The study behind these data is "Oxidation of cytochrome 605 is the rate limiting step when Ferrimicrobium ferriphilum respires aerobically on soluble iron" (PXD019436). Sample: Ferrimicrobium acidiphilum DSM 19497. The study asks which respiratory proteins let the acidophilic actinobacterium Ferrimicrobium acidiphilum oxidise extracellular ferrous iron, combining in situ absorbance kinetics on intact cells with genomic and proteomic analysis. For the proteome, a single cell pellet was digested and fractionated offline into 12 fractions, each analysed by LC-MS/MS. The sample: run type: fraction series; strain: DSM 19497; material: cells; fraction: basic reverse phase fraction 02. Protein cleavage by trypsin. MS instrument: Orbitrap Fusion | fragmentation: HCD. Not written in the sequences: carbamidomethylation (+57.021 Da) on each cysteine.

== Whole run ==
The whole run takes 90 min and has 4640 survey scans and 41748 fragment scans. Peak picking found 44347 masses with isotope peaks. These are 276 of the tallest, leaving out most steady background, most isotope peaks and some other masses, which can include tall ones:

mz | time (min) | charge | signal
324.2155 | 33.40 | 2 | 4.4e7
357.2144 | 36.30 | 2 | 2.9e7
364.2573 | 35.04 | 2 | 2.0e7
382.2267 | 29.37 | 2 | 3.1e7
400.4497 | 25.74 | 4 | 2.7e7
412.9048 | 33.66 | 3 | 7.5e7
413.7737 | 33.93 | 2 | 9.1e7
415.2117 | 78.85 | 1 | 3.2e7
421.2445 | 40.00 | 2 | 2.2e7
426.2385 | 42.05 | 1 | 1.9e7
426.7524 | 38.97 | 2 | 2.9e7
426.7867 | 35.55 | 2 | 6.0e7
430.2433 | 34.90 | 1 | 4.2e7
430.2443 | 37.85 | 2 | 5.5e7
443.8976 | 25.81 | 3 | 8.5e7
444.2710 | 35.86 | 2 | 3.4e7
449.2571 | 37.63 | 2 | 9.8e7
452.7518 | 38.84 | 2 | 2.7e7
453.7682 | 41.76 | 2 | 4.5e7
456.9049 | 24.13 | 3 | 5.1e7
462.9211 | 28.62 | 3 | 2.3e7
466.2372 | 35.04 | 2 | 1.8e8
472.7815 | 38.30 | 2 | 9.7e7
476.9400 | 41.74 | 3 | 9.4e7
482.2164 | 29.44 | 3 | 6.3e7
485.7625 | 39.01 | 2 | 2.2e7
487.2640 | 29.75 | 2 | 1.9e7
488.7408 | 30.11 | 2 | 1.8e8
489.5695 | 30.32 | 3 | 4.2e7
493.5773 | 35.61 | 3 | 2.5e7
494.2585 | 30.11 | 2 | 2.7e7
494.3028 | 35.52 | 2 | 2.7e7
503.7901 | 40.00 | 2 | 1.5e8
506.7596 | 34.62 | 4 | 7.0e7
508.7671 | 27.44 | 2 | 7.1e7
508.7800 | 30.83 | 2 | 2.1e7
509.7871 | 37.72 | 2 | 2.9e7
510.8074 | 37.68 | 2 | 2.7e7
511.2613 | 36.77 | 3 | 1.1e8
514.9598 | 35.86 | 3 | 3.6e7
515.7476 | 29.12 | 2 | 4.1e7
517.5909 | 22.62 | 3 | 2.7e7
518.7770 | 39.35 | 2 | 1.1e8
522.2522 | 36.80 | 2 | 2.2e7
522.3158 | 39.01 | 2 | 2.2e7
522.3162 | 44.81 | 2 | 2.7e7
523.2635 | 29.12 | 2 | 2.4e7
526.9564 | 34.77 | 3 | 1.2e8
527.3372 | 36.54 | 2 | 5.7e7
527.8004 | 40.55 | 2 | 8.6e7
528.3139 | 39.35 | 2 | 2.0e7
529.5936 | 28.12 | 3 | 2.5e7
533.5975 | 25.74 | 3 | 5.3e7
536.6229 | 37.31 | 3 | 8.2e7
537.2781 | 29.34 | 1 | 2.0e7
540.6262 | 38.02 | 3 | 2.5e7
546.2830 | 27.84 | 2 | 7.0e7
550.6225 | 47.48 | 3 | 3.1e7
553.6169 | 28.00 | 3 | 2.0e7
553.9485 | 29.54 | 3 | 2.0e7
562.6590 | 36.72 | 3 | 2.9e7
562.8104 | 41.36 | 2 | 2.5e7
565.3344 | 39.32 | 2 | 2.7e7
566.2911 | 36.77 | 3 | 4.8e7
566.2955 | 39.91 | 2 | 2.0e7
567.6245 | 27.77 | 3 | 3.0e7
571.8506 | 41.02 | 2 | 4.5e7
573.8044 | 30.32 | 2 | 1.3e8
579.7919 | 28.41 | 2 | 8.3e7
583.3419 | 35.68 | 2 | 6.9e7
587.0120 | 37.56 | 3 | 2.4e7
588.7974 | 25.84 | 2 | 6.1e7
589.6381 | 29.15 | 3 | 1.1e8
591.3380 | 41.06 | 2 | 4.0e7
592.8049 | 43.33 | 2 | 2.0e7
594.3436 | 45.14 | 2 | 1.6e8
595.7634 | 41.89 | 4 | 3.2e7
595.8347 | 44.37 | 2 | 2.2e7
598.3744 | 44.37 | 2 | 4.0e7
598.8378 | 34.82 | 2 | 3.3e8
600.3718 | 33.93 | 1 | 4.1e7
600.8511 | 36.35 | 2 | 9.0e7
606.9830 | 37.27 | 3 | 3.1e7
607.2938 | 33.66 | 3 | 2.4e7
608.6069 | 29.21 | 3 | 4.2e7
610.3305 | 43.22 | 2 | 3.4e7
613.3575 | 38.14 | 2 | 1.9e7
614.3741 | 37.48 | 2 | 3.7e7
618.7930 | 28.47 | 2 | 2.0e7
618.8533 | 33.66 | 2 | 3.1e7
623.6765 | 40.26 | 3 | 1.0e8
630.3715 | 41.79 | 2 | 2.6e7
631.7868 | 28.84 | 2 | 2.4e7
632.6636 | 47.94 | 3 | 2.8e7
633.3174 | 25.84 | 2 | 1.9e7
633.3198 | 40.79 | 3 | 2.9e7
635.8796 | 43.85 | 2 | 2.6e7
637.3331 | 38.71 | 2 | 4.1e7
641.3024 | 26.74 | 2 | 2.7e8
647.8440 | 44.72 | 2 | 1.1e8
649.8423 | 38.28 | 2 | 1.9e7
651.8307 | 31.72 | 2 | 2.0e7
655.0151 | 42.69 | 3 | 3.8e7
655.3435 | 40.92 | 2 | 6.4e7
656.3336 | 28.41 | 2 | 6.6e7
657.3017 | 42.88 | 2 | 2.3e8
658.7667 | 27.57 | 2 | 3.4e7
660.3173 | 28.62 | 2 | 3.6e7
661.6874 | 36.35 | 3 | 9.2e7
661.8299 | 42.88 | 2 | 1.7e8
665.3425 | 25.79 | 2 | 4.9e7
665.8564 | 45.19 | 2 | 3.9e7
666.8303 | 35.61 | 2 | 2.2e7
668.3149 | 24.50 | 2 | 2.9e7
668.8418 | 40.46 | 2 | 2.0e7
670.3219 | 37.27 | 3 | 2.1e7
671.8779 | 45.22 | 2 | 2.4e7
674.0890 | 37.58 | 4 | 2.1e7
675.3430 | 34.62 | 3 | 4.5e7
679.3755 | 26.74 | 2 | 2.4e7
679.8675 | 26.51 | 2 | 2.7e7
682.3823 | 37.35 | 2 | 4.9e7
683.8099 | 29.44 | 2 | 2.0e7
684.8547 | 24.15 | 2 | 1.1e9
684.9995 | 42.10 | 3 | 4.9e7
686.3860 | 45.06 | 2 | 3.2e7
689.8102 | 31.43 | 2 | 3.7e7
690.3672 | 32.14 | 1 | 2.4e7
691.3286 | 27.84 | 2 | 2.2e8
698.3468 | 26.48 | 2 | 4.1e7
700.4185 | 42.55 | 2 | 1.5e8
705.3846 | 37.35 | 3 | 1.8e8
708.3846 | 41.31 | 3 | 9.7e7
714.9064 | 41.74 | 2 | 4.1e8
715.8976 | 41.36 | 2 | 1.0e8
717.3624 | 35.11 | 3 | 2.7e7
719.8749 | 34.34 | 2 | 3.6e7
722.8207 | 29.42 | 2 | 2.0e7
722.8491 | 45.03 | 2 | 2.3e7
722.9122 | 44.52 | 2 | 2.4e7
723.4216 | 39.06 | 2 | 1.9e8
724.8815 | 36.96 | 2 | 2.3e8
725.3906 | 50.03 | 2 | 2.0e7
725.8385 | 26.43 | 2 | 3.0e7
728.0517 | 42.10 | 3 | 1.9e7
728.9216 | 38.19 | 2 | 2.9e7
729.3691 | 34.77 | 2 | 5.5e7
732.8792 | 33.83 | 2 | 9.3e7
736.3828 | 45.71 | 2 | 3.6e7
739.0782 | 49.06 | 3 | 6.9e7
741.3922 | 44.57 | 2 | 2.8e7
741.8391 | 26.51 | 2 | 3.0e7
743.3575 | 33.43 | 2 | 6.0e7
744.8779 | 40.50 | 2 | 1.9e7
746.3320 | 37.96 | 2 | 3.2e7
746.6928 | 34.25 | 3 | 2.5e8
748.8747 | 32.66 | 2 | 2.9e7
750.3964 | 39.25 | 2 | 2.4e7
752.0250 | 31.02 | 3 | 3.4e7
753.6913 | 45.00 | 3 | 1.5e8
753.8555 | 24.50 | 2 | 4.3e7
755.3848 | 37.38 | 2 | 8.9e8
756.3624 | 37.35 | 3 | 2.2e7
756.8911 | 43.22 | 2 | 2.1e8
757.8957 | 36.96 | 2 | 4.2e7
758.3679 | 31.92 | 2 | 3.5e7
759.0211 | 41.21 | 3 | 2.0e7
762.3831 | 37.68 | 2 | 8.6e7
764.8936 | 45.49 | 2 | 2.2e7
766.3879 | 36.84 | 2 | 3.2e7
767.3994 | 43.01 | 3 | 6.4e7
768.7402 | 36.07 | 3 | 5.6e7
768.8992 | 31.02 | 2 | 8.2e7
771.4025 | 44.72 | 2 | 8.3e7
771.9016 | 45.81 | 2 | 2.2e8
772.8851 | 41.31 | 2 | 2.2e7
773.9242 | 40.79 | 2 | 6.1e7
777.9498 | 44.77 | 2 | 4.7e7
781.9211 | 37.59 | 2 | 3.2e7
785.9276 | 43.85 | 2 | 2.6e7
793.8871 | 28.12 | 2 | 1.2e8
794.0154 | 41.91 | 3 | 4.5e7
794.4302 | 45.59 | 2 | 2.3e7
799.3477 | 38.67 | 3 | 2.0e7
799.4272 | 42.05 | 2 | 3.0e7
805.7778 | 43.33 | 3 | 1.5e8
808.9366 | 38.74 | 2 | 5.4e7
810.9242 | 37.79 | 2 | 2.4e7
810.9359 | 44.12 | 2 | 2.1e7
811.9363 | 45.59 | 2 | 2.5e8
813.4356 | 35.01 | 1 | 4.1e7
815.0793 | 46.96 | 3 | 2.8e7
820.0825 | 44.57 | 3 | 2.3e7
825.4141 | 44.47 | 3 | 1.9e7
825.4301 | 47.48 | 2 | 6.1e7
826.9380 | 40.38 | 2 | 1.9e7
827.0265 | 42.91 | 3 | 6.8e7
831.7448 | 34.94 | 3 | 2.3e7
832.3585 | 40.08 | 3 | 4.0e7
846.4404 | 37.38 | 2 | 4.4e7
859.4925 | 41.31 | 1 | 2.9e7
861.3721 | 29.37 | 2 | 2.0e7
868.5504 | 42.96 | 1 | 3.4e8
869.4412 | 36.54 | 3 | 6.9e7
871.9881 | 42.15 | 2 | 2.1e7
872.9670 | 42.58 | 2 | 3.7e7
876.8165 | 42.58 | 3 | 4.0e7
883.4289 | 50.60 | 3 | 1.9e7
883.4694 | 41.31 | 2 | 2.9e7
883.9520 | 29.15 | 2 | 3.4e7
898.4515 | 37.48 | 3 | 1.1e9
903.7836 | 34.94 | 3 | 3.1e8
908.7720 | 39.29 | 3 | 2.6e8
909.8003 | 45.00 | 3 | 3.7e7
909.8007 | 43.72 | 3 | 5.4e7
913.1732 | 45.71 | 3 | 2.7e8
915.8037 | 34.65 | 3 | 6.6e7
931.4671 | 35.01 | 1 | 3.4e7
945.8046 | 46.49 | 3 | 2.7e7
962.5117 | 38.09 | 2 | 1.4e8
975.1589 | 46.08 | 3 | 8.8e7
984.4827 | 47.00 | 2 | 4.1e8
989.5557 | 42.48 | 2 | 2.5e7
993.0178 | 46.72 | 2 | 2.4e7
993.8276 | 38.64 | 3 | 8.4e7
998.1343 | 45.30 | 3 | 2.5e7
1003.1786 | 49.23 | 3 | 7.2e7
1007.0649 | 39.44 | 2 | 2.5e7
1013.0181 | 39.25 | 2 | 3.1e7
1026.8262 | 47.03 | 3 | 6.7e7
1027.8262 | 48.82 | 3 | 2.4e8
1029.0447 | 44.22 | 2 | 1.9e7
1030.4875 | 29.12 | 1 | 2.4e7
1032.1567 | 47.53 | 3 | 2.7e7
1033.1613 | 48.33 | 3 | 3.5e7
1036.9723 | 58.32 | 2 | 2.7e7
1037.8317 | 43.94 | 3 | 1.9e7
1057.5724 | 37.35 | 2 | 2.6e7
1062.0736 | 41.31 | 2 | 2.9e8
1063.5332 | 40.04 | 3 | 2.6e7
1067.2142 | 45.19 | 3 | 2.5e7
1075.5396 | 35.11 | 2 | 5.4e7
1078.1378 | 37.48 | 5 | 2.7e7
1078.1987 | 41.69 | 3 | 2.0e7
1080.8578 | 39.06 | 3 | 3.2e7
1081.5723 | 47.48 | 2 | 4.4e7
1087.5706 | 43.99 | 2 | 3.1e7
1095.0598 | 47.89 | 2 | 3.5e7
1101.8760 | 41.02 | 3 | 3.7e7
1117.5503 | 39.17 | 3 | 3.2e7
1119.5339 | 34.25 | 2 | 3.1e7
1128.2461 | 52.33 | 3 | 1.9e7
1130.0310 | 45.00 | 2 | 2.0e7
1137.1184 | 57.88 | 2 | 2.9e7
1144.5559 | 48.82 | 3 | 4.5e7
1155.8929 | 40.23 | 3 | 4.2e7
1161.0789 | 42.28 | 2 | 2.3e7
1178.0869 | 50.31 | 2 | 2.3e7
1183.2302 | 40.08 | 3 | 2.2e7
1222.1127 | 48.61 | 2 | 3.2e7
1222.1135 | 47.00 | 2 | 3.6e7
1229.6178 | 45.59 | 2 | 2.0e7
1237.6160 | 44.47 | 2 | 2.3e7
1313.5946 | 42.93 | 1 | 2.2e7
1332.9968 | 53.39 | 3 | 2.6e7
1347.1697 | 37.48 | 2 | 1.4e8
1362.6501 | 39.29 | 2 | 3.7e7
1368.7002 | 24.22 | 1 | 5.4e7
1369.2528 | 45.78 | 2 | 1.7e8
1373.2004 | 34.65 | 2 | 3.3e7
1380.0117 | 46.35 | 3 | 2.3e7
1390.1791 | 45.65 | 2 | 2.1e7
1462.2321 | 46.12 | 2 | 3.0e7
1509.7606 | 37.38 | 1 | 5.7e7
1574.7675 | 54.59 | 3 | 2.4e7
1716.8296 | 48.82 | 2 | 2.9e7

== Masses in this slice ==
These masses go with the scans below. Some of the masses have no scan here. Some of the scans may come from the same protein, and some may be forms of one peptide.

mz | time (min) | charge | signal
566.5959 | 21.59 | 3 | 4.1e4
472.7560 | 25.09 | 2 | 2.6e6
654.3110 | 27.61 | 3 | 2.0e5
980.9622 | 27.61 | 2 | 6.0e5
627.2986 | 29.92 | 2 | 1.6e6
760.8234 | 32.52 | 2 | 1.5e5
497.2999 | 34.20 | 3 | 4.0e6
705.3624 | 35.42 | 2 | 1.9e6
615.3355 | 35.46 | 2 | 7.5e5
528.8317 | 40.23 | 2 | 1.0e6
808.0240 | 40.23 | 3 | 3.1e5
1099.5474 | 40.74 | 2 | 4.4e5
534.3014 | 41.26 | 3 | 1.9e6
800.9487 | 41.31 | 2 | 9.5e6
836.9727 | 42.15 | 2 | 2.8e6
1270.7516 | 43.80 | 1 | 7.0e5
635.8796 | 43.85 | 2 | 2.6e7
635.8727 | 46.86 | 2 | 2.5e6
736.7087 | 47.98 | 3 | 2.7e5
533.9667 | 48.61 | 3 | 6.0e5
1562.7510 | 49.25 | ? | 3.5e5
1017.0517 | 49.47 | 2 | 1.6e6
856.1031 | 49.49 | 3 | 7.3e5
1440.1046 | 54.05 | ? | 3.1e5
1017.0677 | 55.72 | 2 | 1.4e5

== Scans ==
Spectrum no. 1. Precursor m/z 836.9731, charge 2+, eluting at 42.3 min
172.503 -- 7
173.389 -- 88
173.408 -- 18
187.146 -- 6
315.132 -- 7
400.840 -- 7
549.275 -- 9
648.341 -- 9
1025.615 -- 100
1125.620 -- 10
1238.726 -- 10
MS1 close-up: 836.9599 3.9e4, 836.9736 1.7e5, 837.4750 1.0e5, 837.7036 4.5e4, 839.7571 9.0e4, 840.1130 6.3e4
Proposed sequence: VTSFGGVPTVAQQILR 60%
Identified fragments: 549.275 b6 | 648.341 b7 | 1025.615 y9 | 1238.726 y12

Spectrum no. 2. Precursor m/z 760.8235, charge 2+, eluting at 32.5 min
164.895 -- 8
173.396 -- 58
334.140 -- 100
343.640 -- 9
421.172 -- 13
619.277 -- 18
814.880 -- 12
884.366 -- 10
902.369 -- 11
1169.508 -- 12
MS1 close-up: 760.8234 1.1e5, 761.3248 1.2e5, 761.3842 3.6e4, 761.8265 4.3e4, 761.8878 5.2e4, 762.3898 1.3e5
Proposed sequence: ESIQAEDEPTSPW[Dioxidation] 40%
Identified fragments: 334.140 y2 | 421.172 y3 | 619.277 y5 | 884.366 b8-H2O | 902.369 b8 | 1169.508 b11-H2O

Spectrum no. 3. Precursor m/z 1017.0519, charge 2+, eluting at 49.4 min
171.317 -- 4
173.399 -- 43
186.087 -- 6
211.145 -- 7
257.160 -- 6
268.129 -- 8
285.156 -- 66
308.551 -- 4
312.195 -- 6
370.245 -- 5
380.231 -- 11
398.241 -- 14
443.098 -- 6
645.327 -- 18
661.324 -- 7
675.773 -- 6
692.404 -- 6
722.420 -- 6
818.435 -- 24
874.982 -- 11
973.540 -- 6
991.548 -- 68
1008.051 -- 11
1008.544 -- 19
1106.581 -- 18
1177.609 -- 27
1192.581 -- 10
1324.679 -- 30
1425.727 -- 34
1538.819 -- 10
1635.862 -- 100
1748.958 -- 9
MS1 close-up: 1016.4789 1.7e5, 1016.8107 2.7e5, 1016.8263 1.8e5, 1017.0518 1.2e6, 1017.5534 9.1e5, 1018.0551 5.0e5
Proposed sequence: QGVLPLTFADPATYDLIAK 99%
Identified fragments: 186.087 b2 | 211.145 int(LP) | 257.160 a3 | 268.129 b3-NH3 | 285.156 b3 | 312.195 int(PLT) | 370.245 a4 | 380.231 b4-H2O | 398.241 b4 | 645.327 int(PLTFAD) | 661.324 int(PATYDL) | 692.404 b7-NH3 | 722.420 y6 | 818.435 y15^2+ | 874.982 y16^2+ | 973.540 y9-H2O | 991.548 y9 | 1008.051 prec-H2O^2+ | 1008.544 prec-NH3^2+ | 1106.581 y10 | 1177.609 y11 | 1324.679 y12 | 1425.727 y13 | 1538.819 y14 | 1635.862 y15 | 1748.958 y16

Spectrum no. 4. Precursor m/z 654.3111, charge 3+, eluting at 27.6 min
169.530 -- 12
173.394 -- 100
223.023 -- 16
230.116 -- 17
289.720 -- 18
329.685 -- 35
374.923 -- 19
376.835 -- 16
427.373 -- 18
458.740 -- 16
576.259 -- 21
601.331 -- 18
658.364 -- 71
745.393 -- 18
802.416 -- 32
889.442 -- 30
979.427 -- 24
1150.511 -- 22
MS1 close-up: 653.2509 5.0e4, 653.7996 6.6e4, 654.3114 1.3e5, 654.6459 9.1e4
Proposed sequence: QTLAGVDEEESGSPPVM[Oxidation]AK 90%
Identified fragments: 230.116 b2 | 329.685 y6^2+ | 658.364 y6 | 745.393 y7 | 802.416 y8 | 889.442 y9

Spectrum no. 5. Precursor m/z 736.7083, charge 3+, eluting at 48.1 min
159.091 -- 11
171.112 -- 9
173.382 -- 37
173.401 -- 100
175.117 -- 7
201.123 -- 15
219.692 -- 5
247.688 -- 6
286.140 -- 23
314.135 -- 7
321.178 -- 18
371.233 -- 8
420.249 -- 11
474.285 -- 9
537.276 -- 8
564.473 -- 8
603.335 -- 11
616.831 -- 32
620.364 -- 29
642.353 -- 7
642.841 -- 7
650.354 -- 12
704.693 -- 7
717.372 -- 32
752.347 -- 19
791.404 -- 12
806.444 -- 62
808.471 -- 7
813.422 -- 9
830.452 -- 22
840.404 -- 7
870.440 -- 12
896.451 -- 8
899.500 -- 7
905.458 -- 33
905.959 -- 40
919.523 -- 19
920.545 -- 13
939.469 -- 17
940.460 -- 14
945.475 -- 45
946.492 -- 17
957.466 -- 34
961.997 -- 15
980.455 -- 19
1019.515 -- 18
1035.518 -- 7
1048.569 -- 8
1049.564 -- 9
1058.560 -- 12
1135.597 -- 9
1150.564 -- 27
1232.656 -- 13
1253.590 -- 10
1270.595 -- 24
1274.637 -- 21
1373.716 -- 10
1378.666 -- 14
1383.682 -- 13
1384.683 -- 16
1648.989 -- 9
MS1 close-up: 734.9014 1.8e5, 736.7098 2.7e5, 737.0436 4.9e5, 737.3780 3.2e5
Proposed sequence: GIDIPMHAVTDIDLNELWR 99%
Identified fragments: 159.091 imm(W) | 171.112 b2 | 175.117 y1 | 286.140 b3 | 474.285 y3 | 603.335 y4 | 717.372 y5 | 791.404 y13^2+ | 813.422 y6-NH3 | 830.452 y6 | 896.451 y15-H2O^2+ | 905.458 y15^2+ | 905.959 y15^2+ 13C | 945.475 y7 | 961.997 y16^2+ | 1019.515 y17^2+ | 1035.518 b10 | 1058.560 y8 | 1150.564 b11 | 1274.637 y10 | 1373.716 y11 | 1378.666 b13

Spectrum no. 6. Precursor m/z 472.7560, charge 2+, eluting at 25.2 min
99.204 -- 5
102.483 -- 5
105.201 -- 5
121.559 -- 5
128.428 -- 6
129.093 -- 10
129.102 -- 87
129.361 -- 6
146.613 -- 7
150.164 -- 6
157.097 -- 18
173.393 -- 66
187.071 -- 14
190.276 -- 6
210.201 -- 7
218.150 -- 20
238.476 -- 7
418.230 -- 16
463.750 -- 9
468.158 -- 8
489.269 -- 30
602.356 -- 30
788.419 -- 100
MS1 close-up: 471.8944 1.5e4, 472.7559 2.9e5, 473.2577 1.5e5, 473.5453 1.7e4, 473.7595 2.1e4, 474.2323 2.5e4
Proposed sequence: GVGEIAAEAK 99%
Identified fragments: 129.102 a2 | 157.097 b2 | 187.071 int(GE) | 218.150 y2 | 418.230 y4 | 463.750 prec-H2O^2+ | 489.269 y5 | 602.356 y6 | 788.419 y8

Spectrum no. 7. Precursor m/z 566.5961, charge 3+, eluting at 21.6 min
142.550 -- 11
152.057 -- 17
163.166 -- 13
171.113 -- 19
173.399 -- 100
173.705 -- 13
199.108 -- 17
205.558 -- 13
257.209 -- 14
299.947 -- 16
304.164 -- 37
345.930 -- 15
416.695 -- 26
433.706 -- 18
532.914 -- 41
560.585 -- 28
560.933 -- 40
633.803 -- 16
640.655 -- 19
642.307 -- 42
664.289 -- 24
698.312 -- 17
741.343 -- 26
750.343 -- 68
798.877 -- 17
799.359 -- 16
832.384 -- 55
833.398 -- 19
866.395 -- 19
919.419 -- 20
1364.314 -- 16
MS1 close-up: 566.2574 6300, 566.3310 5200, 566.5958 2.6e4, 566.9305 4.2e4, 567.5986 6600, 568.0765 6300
Proposed sequence: TPSQ[Deamidated]GGLHSPAGSTDER 80%
Identified fragments: 171.113 a2 | 199.108 b2 | 304.164 y2 | 416.695 y8^2+ | 433.706 b9^2+ | 532.914 y16^3+ | 560.585 prec-H2O^3+ | 642.307 b7 | 664.289 y6 | 698.312 y14-NH3^2+ | 741.343 y15-H2O^2+ | 750.343 y15^2+ | 798.877 y16^2+ | 832.384 y8 | 866.395 b9 | 919.419 y9

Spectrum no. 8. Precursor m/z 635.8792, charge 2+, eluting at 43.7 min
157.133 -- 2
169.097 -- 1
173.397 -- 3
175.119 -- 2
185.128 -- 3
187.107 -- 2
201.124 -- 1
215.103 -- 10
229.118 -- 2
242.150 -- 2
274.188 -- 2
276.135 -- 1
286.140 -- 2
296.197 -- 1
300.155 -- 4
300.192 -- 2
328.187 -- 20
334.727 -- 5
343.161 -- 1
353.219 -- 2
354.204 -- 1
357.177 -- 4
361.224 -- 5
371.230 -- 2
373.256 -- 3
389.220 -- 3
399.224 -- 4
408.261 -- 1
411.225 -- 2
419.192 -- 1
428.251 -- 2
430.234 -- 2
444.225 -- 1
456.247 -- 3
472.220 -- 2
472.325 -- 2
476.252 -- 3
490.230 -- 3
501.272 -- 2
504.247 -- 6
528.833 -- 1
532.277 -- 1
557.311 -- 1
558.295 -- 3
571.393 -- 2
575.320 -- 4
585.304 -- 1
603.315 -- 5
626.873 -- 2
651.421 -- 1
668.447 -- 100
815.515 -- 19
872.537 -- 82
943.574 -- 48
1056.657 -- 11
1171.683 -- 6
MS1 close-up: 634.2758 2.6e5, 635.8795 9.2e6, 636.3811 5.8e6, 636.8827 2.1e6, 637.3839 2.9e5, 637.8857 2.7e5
Proposed sequence: VDLAGFPVVVVR 99%
Identified fragments: 157.133 int(LA-CO) | 175.119 y1 | 185.128 int(LA) | 187.107 a2 | 201.124 int(DL-CO) | 215.103 b2 | 229.118 int(DL) | 242.150 int(LAG) | 274.188 y2 | 276.135 int(AGF) | 296.197 int(PVV) | 300.155 int(DLA) | 300.192 a3 | 328.187 b3 | 334.727 y6^2+ | 357.177 int(DLAG) | 371.230 a4 | 373.256 y3 | 389.220 int(LAGF) | 399.224 b4 | 408.261 y7^2+ | 428.251 a5 | 456.247 b5 | 472.325 y4 | 528.833 y10^2+ | 571.393 y5 | 575.320 a6 | 585.304 b6-H2O | 603.315 b6 | 626.873 prec-H2O^2+ | 651.421 y6-NH3 | 668.447 y6 | 815.515 y7 | 872.537 y8 | 943.574 y9 | 1056.657 y10 | 1171.683 y11

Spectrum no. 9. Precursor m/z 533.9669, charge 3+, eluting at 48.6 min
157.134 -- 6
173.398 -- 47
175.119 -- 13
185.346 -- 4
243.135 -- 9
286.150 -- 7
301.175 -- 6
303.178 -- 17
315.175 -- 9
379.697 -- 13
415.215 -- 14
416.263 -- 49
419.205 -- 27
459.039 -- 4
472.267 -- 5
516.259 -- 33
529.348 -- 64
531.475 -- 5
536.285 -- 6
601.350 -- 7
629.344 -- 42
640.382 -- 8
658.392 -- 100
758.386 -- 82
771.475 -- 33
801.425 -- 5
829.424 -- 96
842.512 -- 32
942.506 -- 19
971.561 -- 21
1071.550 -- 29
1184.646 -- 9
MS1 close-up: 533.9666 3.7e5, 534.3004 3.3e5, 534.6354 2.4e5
Proposed sequence: RFDPLEALELIQR 99%
Identified fragments: 175.119 y1 | 243.135 int(LE) | 286.150 y2-NH3 | 303.178 y2 | 315.175 b5^2+ | 379.697 b6^2+ | 415.215 b7^2+ | 416.263 y3 | 419.205 b3 | 516.259 b4 | 529.348 y4 | 601.350 a5 | 629.344 b5 | 640.382 y5-H2O | 658.392 y5 | 758.386 b6 | 771.475 y6 | 801.425 a7 | 829.424 b7 | 842.512 y7 | 942.506 b8 | 971.561 y8 | 1071.550 b9 | 1184.646 b10

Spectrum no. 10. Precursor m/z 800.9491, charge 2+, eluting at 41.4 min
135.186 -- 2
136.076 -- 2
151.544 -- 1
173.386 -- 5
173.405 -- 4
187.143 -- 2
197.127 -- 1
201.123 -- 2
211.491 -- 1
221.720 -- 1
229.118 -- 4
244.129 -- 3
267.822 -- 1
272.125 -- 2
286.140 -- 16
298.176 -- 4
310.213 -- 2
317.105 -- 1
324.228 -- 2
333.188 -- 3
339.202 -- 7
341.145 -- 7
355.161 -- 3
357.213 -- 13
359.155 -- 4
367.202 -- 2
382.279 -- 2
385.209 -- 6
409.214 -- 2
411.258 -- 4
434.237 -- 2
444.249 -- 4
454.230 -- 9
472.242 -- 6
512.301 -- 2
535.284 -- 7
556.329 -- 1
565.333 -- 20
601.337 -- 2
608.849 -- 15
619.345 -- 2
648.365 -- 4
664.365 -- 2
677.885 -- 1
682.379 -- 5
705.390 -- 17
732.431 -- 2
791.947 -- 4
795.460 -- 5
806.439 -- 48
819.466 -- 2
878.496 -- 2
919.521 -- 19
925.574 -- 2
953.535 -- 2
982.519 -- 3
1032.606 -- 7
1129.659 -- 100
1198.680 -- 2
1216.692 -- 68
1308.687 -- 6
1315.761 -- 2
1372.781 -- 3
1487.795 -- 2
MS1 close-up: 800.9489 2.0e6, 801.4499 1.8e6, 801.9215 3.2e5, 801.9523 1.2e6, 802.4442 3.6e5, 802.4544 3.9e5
Proposed sequence: IDGVSPLITGLTTGTR 99%
Identified fragments: 201.123 a2 | 229.118 b2 | 244.129 int(GVS) | 272.125 int(DGV) | 286.140 b3 | 298.176 int(SPL) | 324.228 int(PLI) | 333.188 y3 | 357.213 a4 | 359.155 int(DGVS) | 367.202 b4-H2O | 385.209 b4 | 411.258 int(SPLI) | 434.237 y4 | 444.249 a5 | 454.230 b5-H2O | 472.242 b5 | 535.284 y5 | 556.329 y11-H2O^2+ | 565.333 y11^2+ | 608.849 y12^2+ | 648.365 y6 | 664.365 b7-H2O | 677.885 y14-H2O^2+ | 682.379 b7 | 705.390 y7 | 791.947 prec-H2O^2+ | 795.460 b8 | 806.439 y8 | 878.496 b9-H2O | 919.521 y9 | 953.535 b10 | 1032.606 y10 | 1129.659 y11 | 1198.680 y12-H2O | 1216.692 y12 | 1315.761 y13 | 1372.781 y14 | 1487.795 y15

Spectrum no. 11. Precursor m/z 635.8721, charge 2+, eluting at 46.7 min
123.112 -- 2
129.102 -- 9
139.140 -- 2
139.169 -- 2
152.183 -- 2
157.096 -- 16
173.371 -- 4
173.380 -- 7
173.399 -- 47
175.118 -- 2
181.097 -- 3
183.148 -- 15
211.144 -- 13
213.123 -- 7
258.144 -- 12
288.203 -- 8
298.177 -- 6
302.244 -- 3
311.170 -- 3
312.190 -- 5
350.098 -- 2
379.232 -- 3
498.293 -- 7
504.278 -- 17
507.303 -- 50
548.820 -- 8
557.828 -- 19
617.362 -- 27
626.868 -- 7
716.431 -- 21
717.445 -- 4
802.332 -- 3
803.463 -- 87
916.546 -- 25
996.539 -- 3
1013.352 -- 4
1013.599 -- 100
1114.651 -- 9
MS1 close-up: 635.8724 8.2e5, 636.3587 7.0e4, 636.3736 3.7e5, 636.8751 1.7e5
Proposed sequence: GVTPLSVLSELR 99%
Identified fragments: 129.102 a2 | 157.096 b2 | 175.118 y1 | 183.148 int(PL-CO) | 211.144 int(PL) | 258.144 b3 | 288.203 y2 | 298.177 int(VTP) | 312.190 int(TPL) | 498.293 y9-H2O^2+ | 504.278 y4 | 507.303 y9^2+ | 548.820 y10-H2O^2+ | 557.828 y10^2+ | 617.362 y5 | 626.868 prec-H2O^2+ | 716.431 y6 | 803.463 y7 | 916.546 y8 | 1013.599 y9 | 1114.651 y10

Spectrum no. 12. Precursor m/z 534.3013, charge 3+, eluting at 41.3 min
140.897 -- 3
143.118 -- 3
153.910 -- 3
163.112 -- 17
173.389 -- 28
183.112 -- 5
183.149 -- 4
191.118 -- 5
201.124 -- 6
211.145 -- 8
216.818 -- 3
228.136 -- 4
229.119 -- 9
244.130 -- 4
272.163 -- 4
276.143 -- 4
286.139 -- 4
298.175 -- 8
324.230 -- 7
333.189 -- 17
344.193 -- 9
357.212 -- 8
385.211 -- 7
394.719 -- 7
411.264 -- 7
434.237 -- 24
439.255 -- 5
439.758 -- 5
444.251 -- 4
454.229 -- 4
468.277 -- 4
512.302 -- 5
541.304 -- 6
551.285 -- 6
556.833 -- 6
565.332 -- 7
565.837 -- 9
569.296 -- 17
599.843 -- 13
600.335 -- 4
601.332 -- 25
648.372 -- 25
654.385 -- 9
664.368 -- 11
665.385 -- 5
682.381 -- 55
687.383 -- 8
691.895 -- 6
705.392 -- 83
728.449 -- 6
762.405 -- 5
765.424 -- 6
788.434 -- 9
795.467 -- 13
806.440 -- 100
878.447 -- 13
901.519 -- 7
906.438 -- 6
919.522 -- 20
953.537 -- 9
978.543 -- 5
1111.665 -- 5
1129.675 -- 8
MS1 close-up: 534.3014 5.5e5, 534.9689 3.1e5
Same neutral mass as scan 10, in a different charge state and at about the same time. Recurring here: that scan's y3, y4, y6, y7, y8, y9, y11 and y11^2+.
Proposed sequence: IDGVSPLITGLTTGTR 99%
Identified fragments: 183.149 int(PL-CO) | 201.124 a2 | 211.145 int(PL) | 229.119 b2 | 244.130 int(GVS) | 272.163 int(ITG) | 286.139 b3 | 298.175 int(SPL) | 324.230 int(PLI) | 333.189 y3 | 344.193 y7-H2O^2+ | 357.212 a4 | 385.211 b4 | 394.719 y8-H2O^2+ | 411.264 int(SPLI) | 434.237 y4 | 454.229 b5-H2O | 541.304 a6 | 551.285 b6-H2O | 565.332 y11^2+ | 565.837 y11^2+ 13C | 569.296 b6 | 599.843 y12-H2O^2+ | 600.335 y12-NH3^2+ | 648.372 y6 | 654.385 a7 | 664.368 b7-H2O | 682.381 b7 | 687.383 y7-H2O | 705.392 y7 | 788.434 y8-H2O | 795.467 b8 | 806.440 y8 | 901.519 y9-H2O | 919.522 y9 | 953.537 b10 | 1111.665 y11-H2O | 1129.675 y11

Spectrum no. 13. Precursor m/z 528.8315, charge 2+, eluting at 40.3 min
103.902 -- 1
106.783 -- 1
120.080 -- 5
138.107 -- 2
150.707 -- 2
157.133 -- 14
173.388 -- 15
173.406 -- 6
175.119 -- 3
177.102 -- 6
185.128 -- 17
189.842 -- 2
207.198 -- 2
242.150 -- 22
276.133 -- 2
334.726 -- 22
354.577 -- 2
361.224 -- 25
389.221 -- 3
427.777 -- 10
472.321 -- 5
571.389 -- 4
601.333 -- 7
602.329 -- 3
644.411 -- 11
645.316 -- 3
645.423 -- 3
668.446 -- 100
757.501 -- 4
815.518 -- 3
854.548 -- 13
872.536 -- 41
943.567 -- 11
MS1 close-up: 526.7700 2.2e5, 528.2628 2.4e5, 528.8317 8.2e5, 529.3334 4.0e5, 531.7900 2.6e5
Compared with scan 8, this peptide measures about 214.10 Da lighter. Shared peaks include that scan's y1, y4, y5, y6, y6^2+, y7, y8 and y9. Shifted by that mass: that scan's b4 to 185.128 (b2 here), b5 to 242.150 (b3 here), b6 to 389.221 (b4 here).
Proposed sequence: LAGFPVVVVR 99%
Identified fragments: 120.080 imm(F) | 157.133 a2 | 175.119 y1 | 185.128 b2 | 242.150 b3 | 276.133 int(AGF) | 334.726 y6^2+ | 361.224 a4 | 389.221 b4 | 472.321 y4 | 571.389 y5 | 668.446 y6 | 815.518 y7 | 872.536 y8 | 943.567 y9

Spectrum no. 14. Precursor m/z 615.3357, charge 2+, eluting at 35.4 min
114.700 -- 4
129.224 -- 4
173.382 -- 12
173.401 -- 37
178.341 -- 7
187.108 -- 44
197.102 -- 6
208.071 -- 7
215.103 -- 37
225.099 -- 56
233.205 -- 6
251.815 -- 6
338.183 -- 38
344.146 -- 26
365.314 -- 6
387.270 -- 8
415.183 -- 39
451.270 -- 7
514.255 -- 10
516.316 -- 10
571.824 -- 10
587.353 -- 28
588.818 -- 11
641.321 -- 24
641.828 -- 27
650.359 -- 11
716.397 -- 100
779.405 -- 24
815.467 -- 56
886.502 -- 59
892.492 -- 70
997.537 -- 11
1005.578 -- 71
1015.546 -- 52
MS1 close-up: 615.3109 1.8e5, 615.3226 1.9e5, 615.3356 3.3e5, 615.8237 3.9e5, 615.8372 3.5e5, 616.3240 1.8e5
Proposed sequence: SHLLEYLAQR 99%
Identified fragments: 197.102 a2 | 225.099 b2 | 338.183 b3 | 451.270 b4 | 571.824 y9^2+ | 650.359 y5 | 779.405 y6 | 892.492 y7 | 1005.578 y8

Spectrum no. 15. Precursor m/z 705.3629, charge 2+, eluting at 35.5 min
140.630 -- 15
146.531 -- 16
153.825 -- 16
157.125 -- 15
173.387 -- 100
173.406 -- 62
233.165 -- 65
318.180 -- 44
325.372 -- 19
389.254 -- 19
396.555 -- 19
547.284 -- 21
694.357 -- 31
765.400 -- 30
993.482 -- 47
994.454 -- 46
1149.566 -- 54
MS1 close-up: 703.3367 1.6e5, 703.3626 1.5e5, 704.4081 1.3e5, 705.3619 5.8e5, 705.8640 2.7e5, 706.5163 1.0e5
Proposed sequence: FLGVNNAFGSQAGK 90%
Identified fragments: 233.165 a2 | 318.180 b3 | 547.284 y6 | 694.357 y7 | 765.400 y8 | 993.482 y10 | 1149.566 y12

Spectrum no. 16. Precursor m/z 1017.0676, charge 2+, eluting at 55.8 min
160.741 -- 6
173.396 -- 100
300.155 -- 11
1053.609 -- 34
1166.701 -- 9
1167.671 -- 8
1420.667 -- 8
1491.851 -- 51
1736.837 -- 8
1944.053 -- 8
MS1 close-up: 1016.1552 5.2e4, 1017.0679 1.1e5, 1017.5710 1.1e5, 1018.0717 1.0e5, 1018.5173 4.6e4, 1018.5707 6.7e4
Proposed sequence: ADLLEPLDLPAAQLLGLDR 60%
Identified fragments: 300.155 b3 | 1053.609 y10 | 1166.701 y11 | 1491.851 y14 | 1944.053 y18-H2O

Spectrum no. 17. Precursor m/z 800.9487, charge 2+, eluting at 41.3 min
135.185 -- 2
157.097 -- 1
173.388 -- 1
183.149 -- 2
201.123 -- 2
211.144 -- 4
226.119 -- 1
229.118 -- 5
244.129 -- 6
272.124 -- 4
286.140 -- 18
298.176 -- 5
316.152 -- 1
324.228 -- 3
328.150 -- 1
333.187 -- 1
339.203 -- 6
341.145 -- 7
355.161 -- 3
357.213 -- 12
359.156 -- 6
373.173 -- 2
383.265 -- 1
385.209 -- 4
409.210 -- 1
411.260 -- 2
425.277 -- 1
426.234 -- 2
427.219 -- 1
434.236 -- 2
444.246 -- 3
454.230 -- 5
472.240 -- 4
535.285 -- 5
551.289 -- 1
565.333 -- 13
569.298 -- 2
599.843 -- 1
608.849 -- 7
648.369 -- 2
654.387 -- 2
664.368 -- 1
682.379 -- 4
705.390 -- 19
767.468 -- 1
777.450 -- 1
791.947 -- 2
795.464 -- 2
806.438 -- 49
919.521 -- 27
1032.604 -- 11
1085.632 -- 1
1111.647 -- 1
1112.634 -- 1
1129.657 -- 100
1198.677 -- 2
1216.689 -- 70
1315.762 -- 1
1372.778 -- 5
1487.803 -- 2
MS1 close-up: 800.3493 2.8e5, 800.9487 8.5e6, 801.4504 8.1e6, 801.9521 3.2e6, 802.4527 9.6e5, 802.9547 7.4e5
The same neutral mass as scan 12, in a different charge state and at about the same time. The peaks in common include scan 12's y3, y4, y6, y7, y8, y9, y11 and y11^2+.
Proposed sequence: IDGVSPLITGLTTGTR 99%
Identified fragments: 157.097 int(GV) | 183.149 int(PL-CO) | 201.123 a2 | 211.144 int(PL) | 226.119 int(GVS-H2O) | 229.118 b2 | 244.129 int(GVS) | 272.124 int(DGV) | 286.140 b3 | 298.176 int(SPL) | 324.228 int(PLI) | 333.187 y3 | 357.213 a4 | 359.156 int(DGVS) | 385.209 b4 | 411.260 int(SPLI) | 425.277 int(PLIT) | 434.236 y4 | 444.246 a5 | 454.230 b5-H2O | 472.240 b5 | 535.285 y5 | 565.333 y11^2+ | 569.298 b6 | 599.843 y12-H2O^2+ | 608.849 y12^2+ | 648.369 y6 | 654.387 a7 | 664.368 b7-H2O | 682.379 b7 | 705.390 y7 | 767.468 a8 | 777.450 b8-H2O | 791.947 prec-H2O^2+ | 795.464 b8 | 806.438 y8 | 919.521 y9 | 1032.604 y10 | 1111.647 y11-H2O | 1112.634 y11-NH3 | 1129.657 y11 | 1198.677 y12-H2O | 1216.689 y12 | 1315.762 y13 | 1372.778 y14 | 1487.803 y15

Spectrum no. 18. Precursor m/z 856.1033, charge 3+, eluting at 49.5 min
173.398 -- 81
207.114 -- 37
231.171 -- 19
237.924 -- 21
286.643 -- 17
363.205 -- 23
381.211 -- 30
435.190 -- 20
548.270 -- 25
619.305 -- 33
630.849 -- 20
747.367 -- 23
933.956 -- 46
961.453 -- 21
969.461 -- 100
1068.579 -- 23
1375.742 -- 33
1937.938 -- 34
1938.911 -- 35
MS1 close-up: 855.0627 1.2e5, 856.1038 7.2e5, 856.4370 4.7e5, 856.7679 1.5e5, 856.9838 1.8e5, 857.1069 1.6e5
Proposed sequence: AYAELAQWLQGASHDPQAPVTTVL 90%
Identified fragments: 207.114 a2 | 231.171 y2 | 435.190 b4 | 548.270 b5 | 619.305 b6 | 747.367 b7 | 933.956 b17^2+ | 969.461 b18^2+ | 1937.938 b18

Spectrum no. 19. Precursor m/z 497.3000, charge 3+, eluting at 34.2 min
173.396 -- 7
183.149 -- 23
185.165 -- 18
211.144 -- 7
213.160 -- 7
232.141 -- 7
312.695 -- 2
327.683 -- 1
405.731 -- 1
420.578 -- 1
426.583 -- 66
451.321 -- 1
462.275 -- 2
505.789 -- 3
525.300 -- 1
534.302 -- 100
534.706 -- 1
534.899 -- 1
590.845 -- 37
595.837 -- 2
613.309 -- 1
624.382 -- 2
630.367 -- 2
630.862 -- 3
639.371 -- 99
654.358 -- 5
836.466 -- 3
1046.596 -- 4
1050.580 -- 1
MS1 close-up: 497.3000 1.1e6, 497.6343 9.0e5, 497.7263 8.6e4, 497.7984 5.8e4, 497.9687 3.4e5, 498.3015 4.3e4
Proposed sequence: LVPIGSIRPPVEGR 99%
Identified fragments: 183.149 int(PI-CO) | 185.165 a2 | 211.144 int(PI) | 213.160 b2 | 232.141 y2 | 327.683 y6^2+ | 405.731 y7^2+ | 426.583 y12^3+ | 462.275 y8^2+ | 505.789 y9^2+ | 525.300 y10-H2O^2+ | 534.302 y10^2+ | 590.845 y11^2+ | 624.382 int(PIGSIR) | 630.367 y12-H2O^2+ | 630.862 y12-NH3^2+ | 639.371 y12^2+ | 654.358 y6 | 1050.580 y10-NH3

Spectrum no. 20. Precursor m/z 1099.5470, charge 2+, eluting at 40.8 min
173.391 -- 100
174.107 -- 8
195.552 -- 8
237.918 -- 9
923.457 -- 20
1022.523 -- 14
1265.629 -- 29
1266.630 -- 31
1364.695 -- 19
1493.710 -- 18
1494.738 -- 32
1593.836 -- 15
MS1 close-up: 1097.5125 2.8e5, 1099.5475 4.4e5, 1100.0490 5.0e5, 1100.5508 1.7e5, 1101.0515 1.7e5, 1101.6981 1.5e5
Proposed sequence: IYSNQVEVGWVSSGGYSPLR 90%
Identified fragments: 923.457 y9 | 1022.523 y10 | 1265.629 y12 | 1266.630 y12 13C | 1364.695 y13

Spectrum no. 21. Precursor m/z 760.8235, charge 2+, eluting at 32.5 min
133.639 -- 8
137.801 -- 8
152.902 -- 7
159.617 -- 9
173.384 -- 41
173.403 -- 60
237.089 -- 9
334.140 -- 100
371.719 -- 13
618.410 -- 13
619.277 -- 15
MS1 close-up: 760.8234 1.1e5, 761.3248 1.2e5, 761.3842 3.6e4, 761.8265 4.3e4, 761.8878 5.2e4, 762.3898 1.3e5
Proposed sequence: ESIQAEDEPTSPW[Dioxidation] 40%
Identified fragments: 237.089 y1 | 334.140 y2 | 619.277 y5

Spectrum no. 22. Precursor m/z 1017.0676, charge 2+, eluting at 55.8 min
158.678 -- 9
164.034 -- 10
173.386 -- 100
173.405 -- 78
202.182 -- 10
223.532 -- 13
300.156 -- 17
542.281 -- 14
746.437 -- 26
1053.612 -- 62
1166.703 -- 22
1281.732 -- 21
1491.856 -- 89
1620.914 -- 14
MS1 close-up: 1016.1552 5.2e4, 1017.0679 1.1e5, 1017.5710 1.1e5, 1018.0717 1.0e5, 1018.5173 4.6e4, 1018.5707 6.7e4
Proposed sequence: ADLLEPLDLPAAQLLGLDR 90%
Identified fragments: 300.156 b3 | 542.281 b5 | 746.437 y14^2+ | 1053.612 y10 | 1166.703 y11 | 1281.732 y12 | 1491.856 y14 | 1620.914 y15

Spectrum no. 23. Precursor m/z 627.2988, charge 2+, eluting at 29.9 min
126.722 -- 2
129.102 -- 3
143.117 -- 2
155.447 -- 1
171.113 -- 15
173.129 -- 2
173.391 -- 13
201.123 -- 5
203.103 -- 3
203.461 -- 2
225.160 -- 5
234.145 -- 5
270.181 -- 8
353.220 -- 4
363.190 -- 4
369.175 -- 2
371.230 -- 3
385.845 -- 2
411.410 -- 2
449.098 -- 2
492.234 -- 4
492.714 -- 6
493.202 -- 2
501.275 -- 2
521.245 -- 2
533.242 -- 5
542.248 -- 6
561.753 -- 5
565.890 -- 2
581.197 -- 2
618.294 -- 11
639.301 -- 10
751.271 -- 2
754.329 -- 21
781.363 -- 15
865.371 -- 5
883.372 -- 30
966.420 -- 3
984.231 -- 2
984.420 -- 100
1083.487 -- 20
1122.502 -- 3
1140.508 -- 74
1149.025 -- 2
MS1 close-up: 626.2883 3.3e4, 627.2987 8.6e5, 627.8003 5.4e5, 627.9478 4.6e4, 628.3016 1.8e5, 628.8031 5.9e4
Proposed sequence: IGVTQ[Deamidated]DFEESK 99%
Identified fragments: 129.102 y1-H2O | 143.117 a2 | 171.113 b2 | 173.129 int(VT-CO) | 201.123 int(VT) | 234.145 y2 | 270.181 b3 | 353.220 b4-H2O | 363.190 y3 | 371.230 b4 | 492.234 y4 | 492.714 y8^2+ | 533.242 y9-H2O^2+ | 542.248 y9^2+ | 561.753 y10-H2O^2+ | 618.294 prec-H2O^2+ | 639.301 y5 | 754.329 y6 | 883.372 y7 | 984.420 y8 | 1083.487 y9 | 1122.502 y10-H2O | 1140.508 y10

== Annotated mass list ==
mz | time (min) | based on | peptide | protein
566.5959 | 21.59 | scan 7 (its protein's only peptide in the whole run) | TPSQ[Deamidated]GGLHSPAGSTDER (uncertain) | rsmH, if the peptide is right (rests on one peptide)
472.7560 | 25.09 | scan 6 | GVGEIAAEAK | acoA3
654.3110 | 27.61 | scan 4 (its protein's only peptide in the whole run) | QTLAGVDEEESGSPPVM[Oxidation]AK | spo0C (rests on one peptide)
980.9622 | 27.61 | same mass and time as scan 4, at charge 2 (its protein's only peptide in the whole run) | QTLAGVDEEESGSPPVM[Oxidation]AK | spo0C (rests on one peptide)
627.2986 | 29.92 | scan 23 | IGVTQ[Deamidated]DFEESK | hcaC
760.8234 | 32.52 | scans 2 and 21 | ESIQAEDEPTSPW[Dioxidation] (only a guess) | ATP-binding protein (A0A0D8FVM5), if the peptide is right
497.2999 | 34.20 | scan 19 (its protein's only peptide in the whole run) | LVPIGSIRPPVEGR | ilvH (rests on one peptide)
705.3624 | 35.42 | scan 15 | FLGVNNAFGSQAGK | acoA3
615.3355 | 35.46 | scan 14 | SHLLEYLAQR | ATP-binding protein (A0A0D8FVM5)
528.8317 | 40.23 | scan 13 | LAGFPVVVVR | hcaC
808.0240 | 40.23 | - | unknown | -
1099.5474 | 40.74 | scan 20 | IYSNQVEVGWVSSGGYSPLR | gcvT
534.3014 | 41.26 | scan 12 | IDGVSPLITGLTTGTR | gcvT
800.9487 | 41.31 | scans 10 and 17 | IDGVSPLITGLTTGTR | gcvT
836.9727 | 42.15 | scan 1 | VTSFGGVPTVAQQILR (uncertain) | lcfB1, if the peptide is right
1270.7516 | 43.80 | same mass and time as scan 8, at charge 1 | VDLAGFPVVVVR | hcaC
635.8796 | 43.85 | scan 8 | VDLAGFPVVVVR | hcaC
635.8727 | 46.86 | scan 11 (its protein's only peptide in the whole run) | GVTPLSVLSELR | trpA (rests on one peptide)
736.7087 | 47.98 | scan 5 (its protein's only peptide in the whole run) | GIDIPMHAVTDIDLNELWR | gatA2 (rests on one peptide)
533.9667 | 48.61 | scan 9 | RFDPLEALELIQR | lcfB1
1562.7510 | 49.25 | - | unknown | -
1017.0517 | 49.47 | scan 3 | QGVLPLTFADPATYDLIAK | acoA3
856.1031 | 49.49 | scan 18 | AYAELAQWLQGASHDPQAPVTTVL | ATP-binding protein (A0A0D8FVM5)
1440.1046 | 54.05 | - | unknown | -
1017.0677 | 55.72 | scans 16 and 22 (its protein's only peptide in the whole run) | ADLLEPLDLPAAQLLGLDR | gltB1 (rests on one peptide)

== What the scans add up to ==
- Scans 3, 6 and 15: 3 peptides of aconitate hydratase (acoA3, A0A0D8FRU2). These scans cover residues 338-347, 591-604 and 675-693 of its 753 residues.
- Scans 8, 13 and 23: 3 peptides of 3-phenylpropionate/cinnamic acid dioxygenase ferredoxin subunit (hcaC, A0A0D8FYA2). These scans cover residues 4-14 and 18-29 of its 119 residues.
- Scans 10, 12, 17 and 20: 2 peptides of aminomethyltransferase (gcvT, A0A0D8FXL8). These scans cover residues 264-279 and 288-307 of its 346 residues.
- Scans 14 and 18: 2 peptides of ATP-binding protein (FEAC_07720, A0A0D8FVM5). These scans cover residues 81-90 and 264-287 of its 427 residues. Scans 2 and 21 may belong here too.